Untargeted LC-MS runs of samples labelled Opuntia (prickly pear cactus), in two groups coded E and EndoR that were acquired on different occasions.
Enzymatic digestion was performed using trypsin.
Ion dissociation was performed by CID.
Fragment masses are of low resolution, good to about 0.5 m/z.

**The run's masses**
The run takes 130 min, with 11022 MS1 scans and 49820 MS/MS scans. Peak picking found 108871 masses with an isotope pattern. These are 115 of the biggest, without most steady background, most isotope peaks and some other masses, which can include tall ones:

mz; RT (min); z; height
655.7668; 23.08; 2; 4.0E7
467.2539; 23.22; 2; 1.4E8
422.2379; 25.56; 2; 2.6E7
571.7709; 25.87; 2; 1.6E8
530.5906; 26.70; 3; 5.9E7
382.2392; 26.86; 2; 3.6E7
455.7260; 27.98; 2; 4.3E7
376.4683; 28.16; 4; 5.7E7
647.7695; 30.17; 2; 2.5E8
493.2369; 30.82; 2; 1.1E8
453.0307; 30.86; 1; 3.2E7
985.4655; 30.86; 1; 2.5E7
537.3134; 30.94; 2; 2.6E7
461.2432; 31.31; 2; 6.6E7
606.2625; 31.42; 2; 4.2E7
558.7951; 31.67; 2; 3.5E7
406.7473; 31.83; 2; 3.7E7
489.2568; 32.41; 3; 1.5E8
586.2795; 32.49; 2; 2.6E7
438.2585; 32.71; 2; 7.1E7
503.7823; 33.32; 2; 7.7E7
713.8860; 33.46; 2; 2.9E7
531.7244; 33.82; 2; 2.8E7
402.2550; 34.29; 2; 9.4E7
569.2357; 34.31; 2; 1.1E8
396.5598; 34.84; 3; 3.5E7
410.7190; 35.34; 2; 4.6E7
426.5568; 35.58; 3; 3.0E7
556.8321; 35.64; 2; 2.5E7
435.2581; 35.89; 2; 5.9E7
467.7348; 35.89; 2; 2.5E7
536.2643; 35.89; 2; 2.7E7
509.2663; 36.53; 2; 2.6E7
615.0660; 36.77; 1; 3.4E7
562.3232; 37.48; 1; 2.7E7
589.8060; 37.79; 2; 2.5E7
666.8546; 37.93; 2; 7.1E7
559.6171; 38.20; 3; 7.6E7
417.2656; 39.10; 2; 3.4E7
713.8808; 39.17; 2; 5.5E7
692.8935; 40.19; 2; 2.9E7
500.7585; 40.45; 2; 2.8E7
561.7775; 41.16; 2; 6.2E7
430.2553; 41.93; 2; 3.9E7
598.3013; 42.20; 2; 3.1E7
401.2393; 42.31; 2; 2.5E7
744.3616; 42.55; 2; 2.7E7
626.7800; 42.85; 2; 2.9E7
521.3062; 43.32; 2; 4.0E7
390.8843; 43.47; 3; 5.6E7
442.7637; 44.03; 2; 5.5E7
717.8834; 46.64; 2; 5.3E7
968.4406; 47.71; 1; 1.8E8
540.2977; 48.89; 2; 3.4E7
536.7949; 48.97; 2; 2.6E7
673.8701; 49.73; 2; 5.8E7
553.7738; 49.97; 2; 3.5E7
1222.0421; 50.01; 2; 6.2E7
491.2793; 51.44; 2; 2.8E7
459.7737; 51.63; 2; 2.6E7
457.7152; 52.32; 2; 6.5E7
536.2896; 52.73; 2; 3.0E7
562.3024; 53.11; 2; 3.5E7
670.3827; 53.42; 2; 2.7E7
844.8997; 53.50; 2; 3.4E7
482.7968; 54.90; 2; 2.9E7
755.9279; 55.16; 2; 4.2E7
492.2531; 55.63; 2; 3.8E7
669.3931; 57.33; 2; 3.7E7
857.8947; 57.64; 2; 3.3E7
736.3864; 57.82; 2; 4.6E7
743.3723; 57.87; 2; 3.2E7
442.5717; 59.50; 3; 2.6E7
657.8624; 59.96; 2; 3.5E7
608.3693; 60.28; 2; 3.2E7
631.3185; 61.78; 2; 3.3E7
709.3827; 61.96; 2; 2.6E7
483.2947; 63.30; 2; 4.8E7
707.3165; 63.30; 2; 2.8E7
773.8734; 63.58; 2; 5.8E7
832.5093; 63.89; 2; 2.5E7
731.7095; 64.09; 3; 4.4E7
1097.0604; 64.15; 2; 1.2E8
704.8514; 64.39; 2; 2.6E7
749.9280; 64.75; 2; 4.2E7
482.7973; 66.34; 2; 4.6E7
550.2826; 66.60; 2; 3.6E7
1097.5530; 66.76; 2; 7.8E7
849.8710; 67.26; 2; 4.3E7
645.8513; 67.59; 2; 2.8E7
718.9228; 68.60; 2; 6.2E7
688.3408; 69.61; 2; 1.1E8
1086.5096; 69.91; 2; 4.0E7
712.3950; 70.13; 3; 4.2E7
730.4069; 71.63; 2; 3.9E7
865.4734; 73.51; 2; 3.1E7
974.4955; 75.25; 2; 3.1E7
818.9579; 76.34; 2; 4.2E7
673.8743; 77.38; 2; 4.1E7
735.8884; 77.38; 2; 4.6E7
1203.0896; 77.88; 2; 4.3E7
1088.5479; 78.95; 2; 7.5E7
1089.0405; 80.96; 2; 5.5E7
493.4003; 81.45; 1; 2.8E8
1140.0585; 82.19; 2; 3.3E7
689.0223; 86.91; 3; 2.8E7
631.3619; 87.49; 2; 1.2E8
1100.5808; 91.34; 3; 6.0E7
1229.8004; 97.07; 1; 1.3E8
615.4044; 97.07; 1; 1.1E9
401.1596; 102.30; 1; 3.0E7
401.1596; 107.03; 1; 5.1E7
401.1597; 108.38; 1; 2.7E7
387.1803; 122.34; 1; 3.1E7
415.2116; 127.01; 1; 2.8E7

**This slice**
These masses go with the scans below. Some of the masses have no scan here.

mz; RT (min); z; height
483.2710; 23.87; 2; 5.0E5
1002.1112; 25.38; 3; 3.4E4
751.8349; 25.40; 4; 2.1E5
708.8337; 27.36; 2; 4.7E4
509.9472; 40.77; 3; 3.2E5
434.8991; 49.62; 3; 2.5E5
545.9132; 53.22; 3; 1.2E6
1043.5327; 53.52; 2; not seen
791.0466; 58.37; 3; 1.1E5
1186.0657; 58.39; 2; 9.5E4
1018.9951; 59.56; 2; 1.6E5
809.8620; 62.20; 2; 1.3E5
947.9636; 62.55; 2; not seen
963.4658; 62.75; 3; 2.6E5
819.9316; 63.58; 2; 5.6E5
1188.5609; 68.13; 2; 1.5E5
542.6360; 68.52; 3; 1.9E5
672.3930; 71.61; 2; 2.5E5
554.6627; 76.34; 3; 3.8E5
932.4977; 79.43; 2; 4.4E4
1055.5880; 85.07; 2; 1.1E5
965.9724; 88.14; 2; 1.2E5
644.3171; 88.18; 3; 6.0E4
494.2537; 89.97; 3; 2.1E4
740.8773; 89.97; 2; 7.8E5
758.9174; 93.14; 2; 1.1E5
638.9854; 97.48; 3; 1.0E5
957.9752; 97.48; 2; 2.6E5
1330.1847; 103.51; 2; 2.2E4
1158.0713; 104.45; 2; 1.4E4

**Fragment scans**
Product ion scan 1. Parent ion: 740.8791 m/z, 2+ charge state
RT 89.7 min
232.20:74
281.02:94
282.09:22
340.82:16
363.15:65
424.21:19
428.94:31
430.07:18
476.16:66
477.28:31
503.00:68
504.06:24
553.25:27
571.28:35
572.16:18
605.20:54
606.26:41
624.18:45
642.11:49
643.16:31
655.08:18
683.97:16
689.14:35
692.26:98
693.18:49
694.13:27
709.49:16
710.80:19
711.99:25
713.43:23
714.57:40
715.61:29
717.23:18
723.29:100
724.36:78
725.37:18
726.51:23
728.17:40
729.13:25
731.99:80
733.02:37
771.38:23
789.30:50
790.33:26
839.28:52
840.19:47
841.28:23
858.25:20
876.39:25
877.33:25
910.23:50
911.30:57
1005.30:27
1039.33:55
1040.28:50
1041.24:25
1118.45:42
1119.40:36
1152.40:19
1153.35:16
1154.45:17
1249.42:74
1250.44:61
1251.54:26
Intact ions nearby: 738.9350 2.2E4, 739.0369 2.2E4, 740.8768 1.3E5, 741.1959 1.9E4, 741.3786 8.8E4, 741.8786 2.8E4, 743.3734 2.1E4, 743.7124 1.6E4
Proposed peptides:
#1 GGTLLEAFSELMGR [99%]
Annotated peaks: 363.15 [y3]; 424.21 [b5-H2O]; 476.16 [y4]; 553.25 [b6-H2O]; 571.28 [b6]; 572.16 [b6 M+1]; 605.20 [y5]; 624.18 [b7-H2O or y11-H2O²⁺]; 642.11 [b7]; 683.97 [y12²⁺]; 692.26 [y6]; 693.18 [y6 M+1]; 731.99 [precursor-H2O²⁺]; 771.38 [b8-H2O]; 789.30 [b8]; 790.33 [b8 M+1]; 839.28 [y7]; 858.25 [b9-H2O]; 876.39 [b9]; 910.23 [y8]; 1005.30 [b10]; 1039.33 [y9]; 1118.45 [b11]; 1119.40 [b11 M+1]; 1152.40 [y10]; 1153.35 [y10 M+1]; 1249.42 [b12]; 1250.44 [b12 M+1]

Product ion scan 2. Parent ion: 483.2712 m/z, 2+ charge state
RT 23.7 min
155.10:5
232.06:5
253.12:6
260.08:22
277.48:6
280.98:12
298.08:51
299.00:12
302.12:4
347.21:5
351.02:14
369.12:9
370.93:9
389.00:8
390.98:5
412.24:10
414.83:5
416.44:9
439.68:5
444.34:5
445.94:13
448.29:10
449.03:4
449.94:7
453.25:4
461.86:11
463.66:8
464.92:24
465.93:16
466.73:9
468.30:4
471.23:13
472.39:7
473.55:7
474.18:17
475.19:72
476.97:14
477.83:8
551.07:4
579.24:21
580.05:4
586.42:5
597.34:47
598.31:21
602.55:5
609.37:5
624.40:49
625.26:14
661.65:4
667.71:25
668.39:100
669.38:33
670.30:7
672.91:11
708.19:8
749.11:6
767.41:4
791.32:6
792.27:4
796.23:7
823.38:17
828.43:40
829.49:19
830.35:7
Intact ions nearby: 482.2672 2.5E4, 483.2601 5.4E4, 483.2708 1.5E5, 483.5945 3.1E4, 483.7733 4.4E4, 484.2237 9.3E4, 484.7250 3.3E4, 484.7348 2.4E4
Proposed peptides:
#1 HC[Carbamidomethyl]APIVLR [99%]
Annotated peaks: 298.08 [b2]; 351.02 [b3-H2O]; 369.12 [b3]; 414.83 [y7²⁺]; 474.18 [precursor-H2O²⁺]; 475.19 [precursor-NH3²⁺]; 579.24 [b5]; 580.05 [b5 M+1]; 597.34 [y5]; 598.31 [y5 M+1]; 668.39 [y6]; 669.38 [y6 M+1]; 791.32 [b7]; 828.43 [y7]; 829.49 [y7 M+1]

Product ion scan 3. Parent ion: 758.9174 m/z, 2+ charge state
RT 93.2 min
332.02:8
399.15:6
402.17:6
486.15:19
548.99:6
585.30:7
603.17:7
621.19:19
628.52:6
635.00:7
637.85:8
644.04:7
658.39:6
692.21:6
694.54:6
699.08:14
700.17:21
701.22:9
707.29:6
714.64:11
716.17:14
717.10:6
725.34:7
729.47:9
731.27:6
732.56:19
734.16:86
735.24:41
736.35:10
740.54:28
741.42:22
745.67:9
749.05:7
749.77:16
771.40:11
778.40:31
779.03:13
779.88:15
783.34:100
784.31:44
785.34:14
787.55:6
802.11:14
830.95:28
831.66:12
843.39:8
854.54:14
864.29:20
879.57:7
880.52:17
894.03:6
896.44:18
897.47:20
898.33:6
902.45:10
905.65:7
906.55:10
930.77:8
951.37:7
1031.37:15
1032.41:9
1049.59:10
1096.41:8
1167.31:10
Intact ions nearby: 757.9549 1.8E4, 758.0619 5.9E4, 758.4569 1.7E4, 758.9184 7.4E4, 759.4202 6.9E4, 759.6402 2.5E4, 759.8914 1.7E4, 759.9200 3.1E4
Proposed peptides:
#1 DYAASLLPSLSPALV [99%]
Annotated peaks: 332.02 [b3-H2O]; 399.15 [y4]; 486.15 [y5]; 603.17 [b6-H2O]; 621.19 [b6]; 716.17 [b7-H2O]; 717.10 [b7-H2O M+1]; 734.16 [b7]; 735.24 [b7 M+1]; 749.77 [precursor-H2O²⁺]; 783.34 [y8]; 784.31 [y8 M+1]; 896.44 [y9]; 1031.37 [b10]; 1032.41 [b10 M+1]; 1096.41 [y11]

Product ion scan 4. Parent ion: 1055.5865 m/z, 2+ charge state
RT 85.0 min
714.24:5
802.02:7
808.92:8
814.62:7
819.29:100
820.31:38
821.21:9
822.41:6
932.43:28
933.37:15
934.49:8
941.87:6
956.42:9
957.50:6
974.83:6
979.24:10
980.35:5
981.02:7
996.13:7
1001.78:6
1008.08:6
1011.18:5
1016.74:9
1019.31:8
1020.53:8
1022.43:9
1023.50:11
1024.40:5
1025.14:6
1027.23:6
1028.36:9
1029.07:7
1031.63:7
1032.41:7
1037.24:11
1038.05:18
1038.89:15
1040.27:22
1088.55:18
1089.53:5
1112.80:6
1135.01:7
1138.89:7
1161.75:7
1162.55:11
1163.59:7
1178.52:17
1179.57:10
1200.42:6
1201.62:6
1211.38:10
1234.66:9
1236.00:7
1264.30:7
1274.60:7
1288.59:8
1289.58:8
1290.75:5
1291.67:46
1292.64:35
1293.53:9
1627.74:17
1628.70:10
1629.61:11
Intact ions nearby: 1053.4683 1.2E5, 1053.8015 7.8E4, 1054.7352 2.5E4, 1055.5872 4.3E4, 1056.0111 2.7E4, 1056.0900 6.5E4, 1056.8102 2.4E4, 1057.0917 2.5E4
Proposed peptides:
#1 AQLGLPELSLGVIPGFGGTQR [90%]
Annotated peaks: 819.29 [y8]; 820.31 [y8 M+1]; 822.41 [b8]; 932.43 [y9]; 933.37 [y9 M+1]; 956.42 [y19²⁺]; 1022.43 [b10]; 1088.55 [y11]; 1089.53 [y11 M+1]; 1178.52 [b12]; 1179.57 [b12 M+1]; 1201.62 [y12]; 1274.60 [b13-NH3]; 1288.59 [y13]; 1291.67 [b13]; 1292.64 [b13 M+1]; 1627.74 [y16]; 1628.70 [y16 M+1]

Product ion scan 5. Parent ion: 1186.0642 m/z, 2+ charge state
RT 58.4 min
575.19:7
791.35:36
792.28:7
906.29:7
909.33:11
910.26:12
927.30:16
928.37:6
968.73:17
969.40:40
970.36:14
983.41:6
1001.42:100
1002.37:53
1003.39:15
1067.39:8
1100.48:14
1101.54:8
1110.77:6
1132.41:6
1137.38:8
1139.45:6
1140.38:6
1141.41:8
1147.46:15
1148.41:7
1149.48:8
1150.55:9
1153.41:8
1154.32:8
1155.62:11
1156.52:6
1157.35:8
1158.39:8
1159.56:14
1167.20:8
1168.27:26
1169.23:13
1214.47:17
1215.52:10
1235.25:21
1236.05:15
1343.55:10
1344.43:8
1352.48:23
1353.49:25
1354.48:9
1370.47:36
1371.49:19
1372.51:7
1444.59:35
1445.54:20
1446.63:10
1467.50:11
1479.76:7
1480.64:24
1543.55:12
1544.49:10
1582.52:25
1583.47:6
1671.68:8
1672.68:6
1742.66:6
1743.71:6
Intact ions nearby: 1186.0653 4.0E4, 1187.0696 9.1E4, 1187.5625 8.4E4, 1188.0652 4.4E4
Proposed peptides:
#1 ENANEAAQVTENVPESIVEEAK [90%]
Annotated peaks: 575.19 [y5]; 909.33 [b9-H2O]; 910.26 [b9-NH3]; 927.30 [b9]; 928.37 [b9 M+1]; 983.41 [y9-H2O]; 1001.42 [y9]; 1002.37 [y9 M+1]; 1100.48 [y10]; 1101.54 [y10 M+1]; 1139.45 [b11-H2O]; 1157.35 [b11]; 1214.47 [y11]; 1215.52 [y11 M+1]; 1343.55 [y12]; 1344.43 [y12 M+1]; 1352.48 [b13-H2O]; 1353.49 [b13-NH3]; 1354.48 [b13-NH3 M+1]; 1370.47 [b13]; 1371.49 [b13 M+1]; 1444.59 [y13]; 1445.54 [y13 M+1]; 1467.50 [b14]; 1543.55 [y14]; 1544.49 [y14 M+1]; 1671.68 [y15]; 1672.68 [y15 M+1]; 1742.66 [y16]; 1743.71 [y16 M+1]

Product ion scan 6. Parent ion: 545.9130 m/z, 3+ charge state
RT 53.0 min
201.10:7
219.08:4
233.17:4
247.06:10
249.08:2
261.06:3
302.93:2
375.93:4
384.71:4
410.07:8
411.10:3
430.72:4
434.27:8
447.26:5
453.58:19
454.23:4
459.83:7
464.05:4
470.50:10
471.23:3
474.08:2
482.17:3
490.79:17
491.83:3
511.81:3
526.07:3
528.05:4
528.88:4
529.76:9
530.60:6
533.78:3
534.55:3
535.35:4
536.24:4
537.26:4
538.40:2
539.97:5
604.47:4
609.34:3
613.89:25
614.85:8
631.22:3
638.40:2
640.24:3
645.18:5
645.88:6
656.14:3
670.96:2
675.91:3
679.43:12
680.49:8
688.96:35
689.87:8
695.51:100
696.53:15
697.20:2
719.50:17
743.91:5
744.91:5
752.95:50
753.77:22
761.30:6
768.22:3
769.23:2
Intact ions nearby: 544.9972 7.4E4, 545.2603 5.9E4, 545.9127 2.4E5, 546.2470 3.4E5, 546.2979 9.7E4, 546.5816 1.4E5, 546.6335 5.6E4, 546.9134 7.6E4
Proposed peptides:
#1 MDYMDLVQNHVDR [99%]
Annotated peaks: 219.08 [a2]; 247.06 [b2]; 410.07 [b3]; 434.27 [y7²⁺]; 490.79 [y8²⁺]; 613.89 [y10²⁺]; 640.24 [y5]; 656.14 [b5]; 695.51 [y11²⁺]; 752.95 [y12²⁺]

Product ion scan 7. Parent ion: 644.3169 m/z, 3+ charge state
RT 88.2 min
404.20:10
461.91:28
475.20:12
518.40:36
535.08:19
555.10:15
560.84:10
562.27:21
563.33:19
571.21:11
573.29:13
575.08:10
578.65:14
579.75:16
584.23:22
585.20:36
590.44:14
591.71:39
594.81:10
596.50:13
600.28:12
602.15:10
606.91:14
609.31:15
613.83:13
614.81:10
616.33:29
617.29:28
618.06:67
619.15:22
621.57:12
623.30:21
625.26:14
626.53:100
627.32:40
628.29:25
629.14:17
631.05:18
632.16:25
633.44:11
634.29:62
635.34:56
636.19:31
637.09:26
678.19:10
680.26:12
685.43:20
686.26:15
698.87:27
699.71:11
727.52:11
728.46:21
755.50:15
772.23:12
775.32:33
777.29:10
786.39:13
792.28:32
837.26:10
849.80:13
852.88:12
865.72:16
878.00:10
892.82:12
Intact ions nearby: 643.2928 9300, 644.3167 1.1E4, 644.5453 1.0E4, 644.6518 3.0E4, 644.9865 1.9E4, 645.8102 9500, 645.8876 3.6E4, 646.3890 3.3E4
Proposed peptides:
#1 SNFWVDFLM[Oxidation]GGVSAAVSK [99%]
Annotated peaks: 404.20 [y4]; 461.91 [y10²⁺]; 475.20 [y5]; 518.40 [y11²⁺]; 535.08 [b4]; 562.27 [y6]; 578.65 [b9²⁺]; 591.71 [y12²⁺]; 634.29 [b5]; 685.43 [b12²⁺]; 698.87 [y14²⁺]; 775.32 [y9]; 792.28 [y15²⁺]; 892.82 [b17²⁺]

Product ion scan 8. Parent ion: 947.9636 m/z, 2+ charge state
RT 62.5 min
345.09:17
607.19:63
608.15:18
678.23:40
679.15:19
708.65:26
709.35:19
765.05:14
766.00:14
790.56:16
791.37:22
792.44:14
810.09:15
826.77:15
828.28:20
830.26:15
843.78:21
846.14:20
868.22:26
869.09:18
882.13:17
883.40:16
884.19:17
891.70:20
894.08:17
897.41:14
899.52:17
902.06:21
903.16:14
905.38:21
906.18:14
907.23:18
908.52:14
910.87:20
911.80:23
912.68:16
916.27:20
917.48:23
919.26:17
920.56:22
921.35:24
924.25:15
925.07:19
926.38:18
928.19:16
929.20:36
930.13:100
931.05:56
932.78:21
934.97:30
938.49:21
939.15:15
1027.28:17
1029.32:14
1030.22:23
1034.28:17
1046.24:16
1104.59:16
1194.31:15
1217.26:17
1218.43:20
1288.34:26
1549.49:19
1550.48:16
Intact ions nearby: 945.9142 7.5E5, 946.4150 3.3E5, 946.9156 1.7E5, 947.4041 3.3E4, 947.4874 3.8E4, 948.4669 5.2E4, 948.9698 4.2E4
Proposed peptides:
#1 ESVAQFAQENIAPYAEK [90%]
Annotated peaks: 607.19 [y5]; 608.15 [y5 M+1]; 678.23 [y6]; 679.15 [y6 M+1]; 790.56 [y14²⁺]; 791.37 [y7]; 792.44 [y7 M+1]; 883.40 [y16²⁺]; 905.38 [y8]; 906.18 [y8 M+1]; 939.15 [precursor-H2O²⁺]; 1034.28 [y9]

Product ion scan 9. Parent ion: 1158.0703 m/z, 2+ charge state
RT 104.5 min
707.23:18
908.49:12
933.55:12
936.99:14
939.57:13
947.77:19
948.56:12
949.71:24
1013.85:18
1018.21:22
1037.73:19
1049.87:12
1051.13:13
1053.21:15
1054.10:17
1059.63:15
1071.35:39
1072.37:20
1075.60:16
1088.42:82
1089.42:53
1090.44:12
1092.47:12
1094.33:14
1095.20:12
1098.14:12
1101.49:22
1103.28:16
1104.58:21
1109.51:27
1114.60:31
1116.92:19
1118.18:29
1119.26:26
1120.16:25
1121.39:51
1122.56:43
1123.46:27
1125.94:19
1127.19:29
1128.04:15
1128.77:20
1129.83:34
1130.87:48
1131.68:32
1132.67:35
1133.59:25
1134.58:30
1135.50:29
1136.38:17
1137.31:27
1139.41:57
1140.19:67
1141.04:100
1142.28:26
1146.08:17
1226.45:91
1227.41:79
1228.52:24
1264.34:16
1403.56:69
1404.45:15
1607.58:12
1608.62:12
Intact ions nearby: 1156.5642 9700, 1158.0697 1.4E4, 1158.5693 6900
Proposed peptides: not identified

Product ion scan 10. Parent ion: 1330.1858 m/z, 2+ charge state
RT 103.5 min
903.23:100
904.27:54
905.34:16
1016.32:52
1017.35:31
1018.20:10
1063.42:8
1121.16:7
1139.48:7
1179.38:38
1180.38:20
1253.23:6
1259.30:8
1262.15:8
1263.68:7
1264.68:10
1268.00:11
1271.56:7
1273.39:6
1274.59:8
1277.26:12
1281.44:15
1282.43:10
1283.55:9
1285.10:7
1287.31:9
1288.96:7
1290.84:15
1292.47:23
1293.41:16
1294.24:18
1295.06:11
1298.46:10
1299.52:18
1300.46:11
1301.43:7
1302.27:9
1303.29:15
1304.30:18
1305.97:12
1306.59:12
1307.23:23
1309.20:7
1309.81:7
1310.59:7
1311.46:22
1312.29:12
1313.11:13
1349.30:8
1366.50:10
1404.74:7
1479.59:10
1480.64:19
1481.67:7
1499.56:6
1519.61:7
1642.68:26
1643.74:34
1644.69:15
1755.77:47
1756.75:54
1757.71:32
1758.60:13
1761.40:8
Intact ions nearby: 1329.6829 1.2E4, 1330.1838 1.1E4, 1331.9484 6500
Proposed peptides:
#1 VAPNSPVIFDVNLLYIPGLETEEE selected as M+1 [55%]
Annotated peaks: 903.23 [y8]; 904.27 [y8 M+1]; 1016.32 [y9]; 1017.35 [y9 M+1]; 1139.48 [b11]; 1179.38 [y10]; 1180.38 [y10 M+1]; 1274.59 [y11-H2O]; 1292.47 [y11]; 1293.41 [y11 M+1]; 1366.50 [b13]; 1479.59 [b14]; 1519.61 [y13]; 1642.68 [b15]; 1755.77 [b16]; 1756.75 [b16 M+1]

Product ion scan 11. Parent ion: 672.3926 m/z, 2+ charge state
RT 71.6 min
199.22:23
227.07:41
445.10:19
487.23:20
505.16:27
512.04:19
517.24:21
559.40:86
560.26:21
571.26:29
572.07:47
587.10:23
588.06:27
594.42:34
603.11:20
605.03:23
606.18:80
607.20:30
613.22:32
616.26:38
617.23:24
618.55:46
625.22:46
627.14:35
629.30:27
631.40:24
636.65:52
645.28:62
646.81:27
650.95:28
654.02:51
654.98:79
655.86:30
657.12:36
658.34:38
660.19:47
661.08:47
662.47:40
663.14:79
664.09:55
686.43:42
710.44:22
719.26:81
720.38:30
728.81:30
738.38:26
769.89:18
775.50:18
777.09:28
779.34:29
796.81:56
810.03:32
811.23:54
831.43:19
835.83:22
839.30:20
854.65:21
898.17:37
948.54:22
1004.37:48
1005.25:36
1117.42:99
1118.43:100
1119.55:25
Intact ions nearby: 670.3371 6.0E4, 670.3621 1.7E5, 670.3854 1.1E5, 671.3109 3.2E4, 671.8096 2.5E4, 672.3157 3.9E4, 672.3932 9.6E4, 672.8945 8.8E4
Proposed peptides:
#1 LILGDIITSVN[Deamidated]GK [90%]
Annotated peaks: 227.07 [b2]; 505.16 [y5]; 512.04 [b5]; 559.40 [y11²⁺]; 606.18 [y6]; 607.20 [y6 M+1]; 616.26 [y12²⁺]; 625.22 [b6]; 663.14 [precursor-H2O²⁺]; 719.26 [y7]; 738.38 [b7]; 839.30 [b8]; 1004.37 [y10]; 1005.25 [y10 M+1]; 1117.42 [y11]

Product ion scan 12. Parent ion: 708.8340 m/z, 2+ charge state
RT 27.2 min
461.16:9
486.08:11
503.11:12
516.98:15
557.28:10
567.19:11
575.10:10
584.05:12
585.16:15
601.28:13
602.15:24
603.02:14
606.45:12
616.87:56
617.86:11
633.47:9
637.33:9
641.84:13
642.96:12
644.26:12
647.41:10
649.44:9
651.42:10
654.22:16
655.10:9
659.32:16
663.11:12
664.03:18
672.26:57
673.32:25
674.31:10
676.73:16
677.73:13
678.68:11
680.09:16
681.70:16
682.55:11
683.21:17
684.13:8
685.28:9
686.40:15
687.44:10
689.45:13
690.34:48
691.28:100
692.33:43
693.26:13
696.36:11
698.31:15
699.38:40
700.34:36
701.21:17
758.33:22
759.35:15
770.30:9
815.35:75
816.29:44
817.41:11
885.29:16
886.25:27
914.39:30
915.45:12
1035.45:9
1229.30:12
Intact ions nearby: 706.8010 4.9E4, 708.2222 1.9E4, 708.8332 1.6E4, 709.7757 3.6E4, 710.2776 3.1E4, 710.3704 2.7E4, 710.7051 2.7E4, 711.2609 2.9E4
Proposed peptides:
#1 GDSNEVGPSIENAK [90%]
Annotated peaks: 461.16 [y4]; 486.08 [b5-NH3]; 503.11 [b5]; 557.28 [y5-NH3]; 585.16 [b6-NH3]; 602.15 [b6]; 644.26 [y6-NH3]; 699.38 [precursor-H2O²⁺]; 758.33 [y7]; 815.35 [y8]; 816.29 [y8 M+1]; 914.39 [y9]; 915.45 [y9 M+1]

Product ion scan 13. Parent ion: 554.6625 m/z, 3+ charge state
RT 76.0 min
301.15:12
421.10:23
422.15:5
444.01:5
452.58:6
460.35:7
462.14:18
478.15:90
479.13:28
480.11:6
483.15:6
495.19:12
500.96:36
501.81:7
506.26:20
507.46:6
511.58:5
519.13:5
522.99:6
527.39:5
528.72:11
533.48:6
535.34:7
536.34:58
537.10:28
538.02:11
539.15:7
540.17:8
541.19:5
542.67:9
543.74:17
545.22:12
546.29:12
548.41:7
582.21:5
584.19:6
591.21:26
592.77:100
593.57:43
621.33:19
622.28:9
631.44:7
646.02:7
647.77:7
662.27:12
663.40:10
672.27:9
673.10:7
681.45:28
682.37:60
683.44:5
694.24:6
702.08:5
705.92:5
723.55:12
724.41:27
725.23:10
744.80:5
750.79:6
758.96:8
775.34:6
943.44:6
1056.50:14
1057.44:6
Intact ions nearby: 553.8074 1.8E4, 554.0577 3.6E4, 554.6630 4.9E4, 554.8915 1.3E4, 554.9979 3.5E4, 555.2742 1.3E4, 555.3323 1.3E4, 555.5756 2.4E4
Proposed peptides:
#1 KYGLSPIQLALGFVR [99%]
Annotated peaks: 421.10 [y3]; 422.15 [y3 M+1]; 462.14 [b4]; 478.15 [y4]; 479.13 [y4 M+1]; 500.96 [b9²⁺]; 536.34 [b10²⁺]; 591.21 [y5]; 592.77 [b11²⁺]; 621.33 [b12²⁺]; 662.27 [y6]; 775.34 [y7]

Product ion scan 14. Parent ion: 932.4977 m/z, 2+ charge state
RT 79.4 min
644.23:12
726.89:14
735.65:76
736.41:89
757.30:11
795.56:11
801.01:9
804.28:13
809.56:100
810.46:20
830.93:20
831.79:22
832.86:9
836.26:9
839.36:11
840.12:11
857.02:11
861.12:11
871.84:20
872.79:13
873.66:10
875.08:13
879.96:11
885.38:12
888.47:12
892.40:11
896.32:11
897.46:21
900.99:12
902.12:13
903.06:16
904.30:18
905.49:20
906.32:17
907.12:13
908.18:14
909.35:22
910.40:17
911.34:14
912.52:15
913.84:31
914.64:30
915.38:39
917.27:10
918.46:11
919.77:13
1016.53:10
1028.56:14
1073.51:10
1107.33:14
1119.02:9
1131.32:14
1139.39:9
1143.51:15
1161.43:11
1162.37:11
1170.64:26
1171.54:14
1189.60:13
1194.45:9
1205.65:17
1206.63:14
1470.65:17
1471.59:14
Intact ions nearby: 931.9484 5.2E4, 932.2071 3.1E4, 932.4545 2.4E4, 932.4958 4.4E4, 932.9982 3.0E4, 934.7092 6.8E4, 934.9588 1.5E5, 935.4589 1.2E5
Proposed peptides:
#1 FVFPETN[Deamidated]TGIIVLAEGR [30%]
Annotated peaks: 644.23 [y6]; 735.65 [y14²⁺]; 757.30 [y7]; 809.56 [y15²⁺]; 836.26 [b7]; 1028.56 [y10]; 1143.51 [y11]; 1470.65 [y14]; 1471.59 [y14 M+1]

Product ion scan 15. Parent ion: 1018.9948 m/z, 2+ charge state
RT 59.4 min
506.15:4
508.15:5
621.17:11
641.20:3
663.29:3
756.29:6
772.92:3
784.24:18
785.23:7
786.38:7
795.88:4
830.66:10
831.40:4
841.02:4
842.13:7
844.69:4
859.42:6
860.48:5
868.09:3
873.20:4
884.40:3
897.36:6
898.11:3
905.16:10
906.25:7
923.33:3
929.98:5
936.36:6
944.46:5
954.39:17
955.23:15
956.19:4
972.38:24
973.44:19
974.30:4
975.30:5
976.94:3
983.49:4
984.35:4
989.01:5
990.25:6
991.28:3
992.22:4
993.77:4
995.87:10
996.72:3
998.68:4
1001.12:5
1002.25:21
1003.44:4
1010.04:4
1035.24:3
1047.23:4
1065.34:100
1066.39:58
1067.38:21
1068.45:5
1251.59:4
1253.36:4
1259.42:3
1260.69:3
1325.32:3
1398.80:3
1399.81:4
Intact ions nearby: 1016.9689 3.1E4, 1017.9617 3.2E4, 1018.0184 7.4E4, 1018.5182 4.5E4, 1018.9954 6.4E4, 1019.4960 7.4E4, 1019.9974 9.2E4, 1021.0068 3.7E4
Proposed peptides:
#1 ILISEDDSVPALYDC[Carbamidomethyl]QAK [90%]
Annotated peaks: 506.15 [y4]; 621.17 [y5]; 784.24 [y6]; 785.23 [y6 M+1]; 786.38 [b7]; 897.36 [y7]; 944.46 [a9]; 954.39 [b9-H2O]; 972.38 [b9]; 973.44 [b9 M+1]; 1065.34 [y9]; 1066.39 [y9 M+1]; 1251.59 [y11]

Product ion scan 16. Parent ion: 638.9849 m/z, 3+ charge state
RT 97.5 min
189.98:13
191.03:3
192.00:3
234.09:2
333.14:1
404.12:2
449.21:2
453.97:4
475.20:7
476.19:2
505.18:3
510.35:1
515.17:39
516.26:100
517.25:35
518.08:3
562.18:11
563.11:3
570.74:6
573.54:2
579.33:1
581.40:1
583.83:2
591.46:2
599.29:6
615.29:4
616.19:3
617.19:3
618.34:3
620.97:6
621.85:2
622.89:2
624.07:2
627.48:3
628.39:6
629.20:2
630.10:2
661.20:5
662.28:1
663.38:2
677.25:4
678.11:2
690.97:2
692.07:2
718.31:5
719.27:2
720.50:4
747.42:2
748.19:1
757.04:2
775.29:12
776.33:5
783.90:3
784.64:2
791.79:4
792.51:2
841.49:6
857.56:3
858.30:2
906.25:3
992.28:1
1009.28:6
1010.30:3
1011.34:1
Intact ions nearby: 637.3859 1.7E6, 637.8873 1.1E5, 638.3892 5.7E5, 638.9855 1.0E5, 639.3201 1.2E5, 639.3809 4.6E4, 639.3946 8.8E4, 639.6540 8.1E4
Compared with scan 7, this peptide measures about 16.00 Da lighter. The peaks in common include scan 7's y4, y5, y6 and y9. Moved by the same mass, divided by the ion's charge: that scan's b9²⁺ to 570.74, b12²⁺ to 677.25, y15²⁺ to 783.90.
Proposed peptides:
#1 SNFWVDFLMGGVSAAVSK [99%]
Annotated peaks: 234.09 [y2]; 404.12 [y4]; 475.20 [y5]; 476.19 [y5 M+1]; 562.18 [y6]; 563.11 [y6 M+1]; 570.74 [b9²⁺]; 599.29 [b10²⁺]; 661.20 [y7]; 662.28 [y7 M+1]; 677.25 [b12²⁺]; 718.31 [y8]; 719.27 [y8 M+1]; 775.29 [y9]; 776.33 [y9 M+1]; 783.90 [y15²⁺]; 791.79 [b15²⁺]; 857.56 [y16²⁺]; 1009.28 [b8]; 1010.30 [b8 M+1]

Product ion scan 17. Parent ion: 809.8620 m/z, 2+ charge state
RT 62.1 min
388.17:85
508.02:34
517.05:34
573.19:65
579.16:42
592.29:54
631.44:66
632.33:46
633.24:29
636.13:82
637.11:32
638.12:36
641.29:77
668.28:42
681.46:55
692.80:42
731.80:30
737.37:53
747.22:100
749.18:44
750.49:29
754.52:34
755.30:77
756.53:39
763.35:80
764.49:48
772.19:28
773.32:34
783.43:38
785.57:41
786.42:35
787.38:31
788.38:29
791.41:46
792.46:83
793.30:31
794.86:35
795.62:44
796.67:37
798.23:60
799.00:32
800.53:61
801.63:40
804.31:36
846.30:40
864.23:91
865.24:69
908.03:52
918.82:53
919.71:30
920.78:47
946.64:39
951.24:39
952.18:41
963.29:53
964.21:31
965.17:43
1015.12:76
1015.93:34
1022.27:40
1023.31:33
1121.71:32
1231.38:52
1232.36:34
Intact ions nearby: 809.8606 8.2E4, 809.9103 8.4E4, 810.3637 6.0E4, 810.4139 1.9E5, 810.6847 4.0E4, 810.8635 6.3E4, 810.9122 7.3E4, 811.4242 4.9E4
Proposed peptides:
#1 SFFSQASDLGADMSR [99%]
Annotated peaks: 508.02 [y4]; 579.16 [y5]; 636.13 [y6]; 637.11 [y6 M+1]; 668.28 [b6]; 692.80 [y13²⁺]; 749.18 [y7]; 755.30 [b7]; 800.53 [precursor-H2O²⁺]; 864.23 [y8]; 951.24 [y9]; 1022.27 [y10]

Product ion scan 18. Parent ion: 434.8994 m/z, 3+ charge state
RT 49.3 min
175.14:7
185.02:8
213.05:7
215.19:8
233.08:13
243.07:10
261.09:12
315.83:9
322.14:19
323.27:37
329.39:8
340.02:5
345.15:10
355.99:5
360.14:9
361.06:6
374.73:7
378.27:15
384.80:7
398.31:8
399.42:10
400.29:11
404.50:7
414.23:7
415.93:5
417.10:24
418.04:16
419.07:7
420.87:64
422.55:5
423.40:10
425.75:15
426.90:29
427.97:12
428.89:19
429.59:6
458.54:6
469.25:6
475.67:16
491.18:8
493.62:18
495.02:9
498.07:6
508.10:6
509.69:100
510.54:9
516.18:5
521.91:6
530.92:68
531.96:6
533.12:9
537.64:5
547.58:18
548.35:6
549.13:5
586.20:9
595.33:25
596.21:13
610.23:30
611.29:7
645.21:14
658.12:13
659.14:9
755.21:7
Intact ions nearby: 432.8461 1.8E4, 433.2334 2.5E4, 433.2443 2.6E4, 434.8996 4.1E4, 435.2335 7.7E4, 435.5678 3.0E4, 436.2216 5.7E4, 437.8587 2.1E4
Proposed peptides:
#1 LEDHYPILFR [99%]
Annotated peaks: 175.14 [y1]; 243.07 [b2]; 322.14 [y2]; 323.27 [y5²⁺]; 340.02 [b3-H2O]; 378.27 [b6²⁺]; 417.10 [y3-H2O]; 425.75 [b7-H2O²⁺]; 428.89 [precursor-H2O³⁺]; 491.18 [b8²⁺]; 495.02 [b4]; 530.92 [y8²⁺]; 595.33 [y9²⁺]; 645.21 [y5]; 658.12 [b5]; 755.21 [b6]

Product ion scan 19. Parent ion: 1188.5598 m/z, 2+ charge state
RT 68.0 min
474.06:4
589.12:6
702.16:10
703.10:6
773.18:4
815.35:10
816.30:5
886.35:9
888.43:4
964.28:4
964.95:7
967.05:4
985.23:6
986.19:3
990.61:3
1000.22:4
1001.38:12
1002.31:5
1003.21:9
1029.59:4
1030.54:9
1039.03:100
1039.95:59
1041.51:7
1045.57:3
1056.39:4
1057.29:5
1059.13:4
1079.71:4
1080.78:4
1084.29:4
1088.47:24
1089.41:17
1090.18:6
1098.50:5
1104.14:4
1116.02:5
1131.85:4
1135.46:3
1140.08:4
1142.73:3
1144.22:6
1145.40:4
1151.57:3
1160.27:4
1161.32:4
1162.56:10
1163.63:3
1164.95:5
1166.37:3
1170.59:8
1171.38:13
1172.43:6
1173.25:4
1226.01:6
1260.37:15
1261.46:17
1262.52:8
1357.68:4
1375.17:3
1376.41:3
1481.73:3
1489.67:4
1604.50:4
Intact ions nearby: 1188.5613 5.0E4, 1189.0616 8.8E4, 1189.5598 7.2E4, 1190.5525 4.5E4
Proposed peptides: unknown

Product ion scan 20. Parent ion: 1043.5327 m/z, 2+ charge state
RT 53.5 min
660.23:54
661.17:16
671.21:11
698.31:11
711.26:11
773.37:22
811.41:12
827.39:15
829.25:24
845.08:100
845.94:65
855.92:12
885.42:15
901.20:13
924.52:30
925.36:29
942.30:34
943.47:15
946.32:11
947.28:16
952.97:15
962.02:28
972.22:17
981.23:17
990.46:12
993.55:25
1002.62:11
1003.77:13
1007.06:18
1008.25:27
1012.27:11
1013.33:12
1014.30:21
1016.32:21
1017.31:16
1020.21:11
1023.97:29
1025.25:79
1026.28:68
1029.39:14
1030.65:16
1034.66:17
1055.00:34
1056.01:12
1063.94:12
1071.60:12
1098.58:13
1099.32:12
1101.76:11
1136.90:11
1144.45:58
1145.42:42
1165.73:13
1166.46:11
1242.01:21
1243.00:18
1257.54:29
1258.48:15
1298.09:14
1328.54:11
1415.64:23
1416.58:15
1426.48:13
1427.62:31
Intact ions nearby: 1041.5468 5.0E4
Proposed peptides:
#1 ASAEQALSALN[Deamidated]GAQIGSQNVR [85%]
#2 ASAEQALSALNGAQ[Deamidated]IGSQNVR [5%]
Too few site-determining ions to place the modification firmly.
Annotated peaks (top candidate): 660.23 [y6]; 661.17 [y6 M+1]; 671.21 [b7]; 773.37 [y7]; 829.25 [b9]; 942.30 [b10]; 943.47 [b10 M+1]; 1029.39 [y10]; 1034.66 [precursor-H2O²⁺]; 1144.45 [y11]; 1145.42 [y11 M+1]; 1257.54 [y12]; 1258.48 [y12 M+1]; 1328.54 [y13]; 1415.64 [y14]; 1416.58 [y14 M+1]

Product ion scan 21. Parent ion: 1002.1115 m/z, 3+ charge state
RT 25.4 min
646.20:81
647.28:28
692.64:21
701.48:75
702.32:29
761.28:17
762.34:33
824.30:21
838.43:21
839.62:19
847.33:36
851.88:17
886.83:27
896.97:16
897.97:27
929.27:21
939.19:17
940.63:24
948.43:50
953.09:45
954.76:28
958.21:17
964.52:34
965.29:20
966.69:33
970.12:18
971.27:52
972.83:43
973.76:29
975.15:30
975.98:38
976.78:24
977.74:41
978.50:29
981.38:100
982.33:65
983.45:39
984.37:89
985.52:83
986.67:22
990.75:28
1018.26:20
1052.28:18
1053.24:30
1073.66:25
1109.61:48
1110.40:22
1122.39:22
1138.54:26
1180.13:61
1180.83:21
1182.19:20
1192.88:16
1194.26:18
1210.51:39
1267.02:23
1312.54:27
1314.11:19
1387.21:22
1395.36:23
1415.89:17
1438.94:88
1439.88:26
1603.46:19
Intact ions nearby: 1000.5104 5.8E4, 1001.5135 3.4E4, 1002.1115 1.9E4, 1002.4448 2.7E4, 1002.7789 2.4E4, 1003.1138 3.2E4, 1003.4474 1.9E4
Proposed peptides:
#1 KSQEEQERPSSDYETTGAGYDSAQGQR [99%]
Annotated peaks: 646.20 [y6]; 647.28 [y6 M+1]; 701.48 [b12²⁺]; 761.28 [y7]; 838.43 [b14-H2O²⁺]; 847.33 [b14²⁺]; 897.97 [b15²⁺]; 948.43 [b16²⁺]; 981.38 [y9]; 982.33 [y9 M+1]; 1052.28 [y10]; 1073.66 [y20²⁺]; 1109.61 [y11]; 1122.39 [b20²⁺]; 1180.13 [b21²⁺]; 1210.51 [y12]; 1267.02 [y23²⁺]; 1314.11 [b24-H2O²⁺]; 1395.36 [y25²⁺]; 1415.89 [b26²⁺]; 1438.94 [y26²⁺]

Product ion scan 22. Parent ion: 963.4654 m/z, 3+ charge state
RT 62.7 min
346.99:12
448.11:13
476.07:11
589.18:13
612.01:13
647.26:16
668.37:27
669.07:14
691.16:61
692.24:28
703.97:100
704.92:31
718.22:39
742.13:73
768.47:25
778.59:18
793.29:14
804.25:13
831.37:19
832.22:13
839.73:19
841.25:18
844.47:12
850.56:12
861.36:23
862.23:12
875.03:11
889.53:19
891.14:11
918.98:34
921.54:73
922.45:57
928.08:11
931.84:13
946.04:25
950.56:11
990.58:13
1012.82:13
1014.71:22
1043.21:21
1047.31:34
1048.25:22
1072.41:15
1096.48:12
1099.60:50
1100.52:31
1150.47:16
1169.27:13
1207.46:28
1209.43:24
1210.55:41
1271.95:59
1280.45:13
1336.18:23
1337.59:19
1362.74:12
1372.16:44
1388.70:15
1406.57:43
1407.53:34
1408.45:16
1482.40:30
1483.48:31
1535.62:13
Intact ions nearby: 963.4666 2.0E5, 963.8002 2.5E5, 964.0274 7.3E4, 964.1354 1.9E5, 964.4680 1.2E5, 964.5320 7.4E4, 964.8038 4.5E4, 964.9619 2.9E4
Proposed peptides:
#1 HEDLPVPTYSTLEPVYGEGSQLEEAK [99%]
Annotated peaks: 346.99 [y3]; 476.07 [y4]; 589.18 [y5]; 691.16 [b6]; 692.24 [b6 M+1]; 703.97 [y13²⁺]; 742.13 [b13²⁺]; 768.47 [y14²⁺]; 804.25 [y7]; 839.73 [b15²⁺]; 861.36 [y8]; 862.23 [y8 M+1]; 918.98 [y17²⁺]; 921.54 [b16²⁺]; 990.58 [y9]; 1014.71 [b18²⁺]; 1043.21 [b19²⁺]; 1047.31 [y10]; 1048.25 [y10 M+1]; 1099.60 [y20²⁺]; 1150.47 [b21²⁺]; 1207.46 [b22²⁺]; 1210.55 [y11]; 1271.95 [b23²⁺]; 1336.18 [b24²⁺]; 1362.74 [b25-H2O²⁺]; 1406.57 [y13]; 1407.53 [y13 M+1]; 1482.40 [b13]; 1483.48 [b13 M+1]; 1535.62 [y14]

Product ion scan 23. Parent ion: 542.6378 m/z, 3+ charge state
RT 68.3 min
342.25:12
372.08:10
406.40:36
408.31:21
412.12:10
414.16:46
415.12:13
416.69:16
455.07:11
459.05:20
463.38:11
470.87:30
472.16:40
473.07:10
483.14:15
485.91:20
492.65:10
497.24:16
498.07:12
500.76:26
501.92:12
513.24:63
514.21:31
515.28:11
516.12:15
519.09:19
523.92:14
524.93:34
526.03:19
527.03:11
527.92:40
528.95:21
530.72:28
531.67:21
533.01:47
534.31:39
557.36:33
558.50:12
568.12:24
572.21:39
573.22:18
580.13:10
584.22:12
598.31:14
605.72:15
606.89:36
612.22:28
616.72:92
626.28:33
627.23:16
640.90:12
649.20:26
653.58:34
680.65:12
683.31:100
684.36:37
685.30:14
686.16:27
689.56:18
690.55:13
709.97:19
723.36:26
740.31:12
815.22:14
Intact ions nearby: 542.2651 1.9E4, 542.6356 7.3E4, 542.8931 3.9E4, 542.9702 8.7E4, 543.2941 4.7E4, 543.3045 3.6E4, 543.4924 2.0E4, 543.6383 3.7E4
Proposed peptides:
#1 MVDILNEQGIVPGIK [99%]
Annotated peaks: 342.25 [y7²⁺]; 406.40 [y8²⁺]; 408.31 [b7²⁺]; 414.16 [y4]; 415.12 [y4 M+1]; 459.05 [b4]; 470.87 [y9²⁺]; 472.16 [b8²⁺]; 500.76 [b9²⁺]; 513.24 [y5]; 527.92 [y10²⁺]; 557.36 [b10²⁺]; 572.21 [b5]; 573.22 [b5 M+1]; 584.22 [y11²⁺]; 606.89 [b11²⁺]; 626.28 [y6]; 627.23 [y6 M+1]; 640.90 [y12²⁺]; 683.31 [y7]; 684.36 [y7 M+1]; 686.16 [b6]; 740.31 [b14²⁺]; 815.22 [b7]

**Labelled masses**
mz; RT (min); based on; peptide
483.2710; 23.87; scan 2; HC[Carbamidomethyl]APIVLR
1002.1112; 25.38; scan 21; KSQEEQERPSSDYETTGAGYDSAQGQR
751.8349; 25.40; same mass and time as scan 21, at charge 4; KSQEEQERPSSDYETTGAGYDSAQGQR
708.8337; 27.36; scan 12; GDSNEVGPSIENAK
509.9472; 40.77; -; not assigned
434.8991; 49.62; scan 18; LEDHYPILFR
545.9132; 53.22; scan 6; MDYMDLVQNHVDR
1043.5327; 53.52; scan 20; ASAEQALSALN[Deamidated]GAQIGSQNVR (site uncertain)
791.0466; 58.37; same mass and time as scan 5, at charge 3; ENANEAAQVTENVPESIVEEAK
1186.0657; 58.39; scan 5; ENANEAAQVTENVPESIVEEAK
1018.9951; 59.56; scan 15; ILISEDDSVPALYDC[Carbamidomethyl]QAK
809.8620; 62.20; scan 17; SFFSQASDLGADMSR
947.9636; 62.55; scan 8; ESVAQFAQENIAPYAEK
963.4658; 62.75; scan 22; HEDLPVPTYSTLEPVYGEGSQLEEAK
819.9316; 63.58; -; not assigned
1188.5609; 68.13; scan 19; not assigned
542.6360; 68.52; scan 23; MVDILNEQGIVPGIK
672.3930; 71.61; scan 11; LILGDIITSVN[Deamidated]GK
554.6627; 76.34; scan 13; KYGLSPIQLALGFVR
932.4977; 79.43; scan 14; FVFPETN[Deamidated]TGIIVLAEGR (only a guess)
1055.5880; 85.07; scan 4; AQLGLPELSLGVIPGFGGTQR
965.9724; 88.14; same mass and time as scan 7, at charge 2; SNFWVDFLM[Oxidation]GGVSAAVSK
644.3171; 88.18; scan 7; SNFWVDFLM[Oxidation]GGVSAAVSK
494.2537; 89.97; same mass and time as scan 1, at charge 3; GGTLLEAFSELMGR
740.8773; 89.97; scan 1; GGTLLEAFSELMGR
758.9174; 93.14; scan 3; DYAASLLPSLSPALV
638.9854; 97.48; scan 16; SNFWVDFLMGGVSAAVSK
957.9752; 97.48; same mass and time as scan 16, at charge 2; SNFWVDFLMGGVSAAVSK
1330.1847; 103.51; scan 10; VAPNSPVIFDVNLLYIPGLETEEE selected as M+1 (uncertain)
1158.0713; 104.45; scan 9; not assigned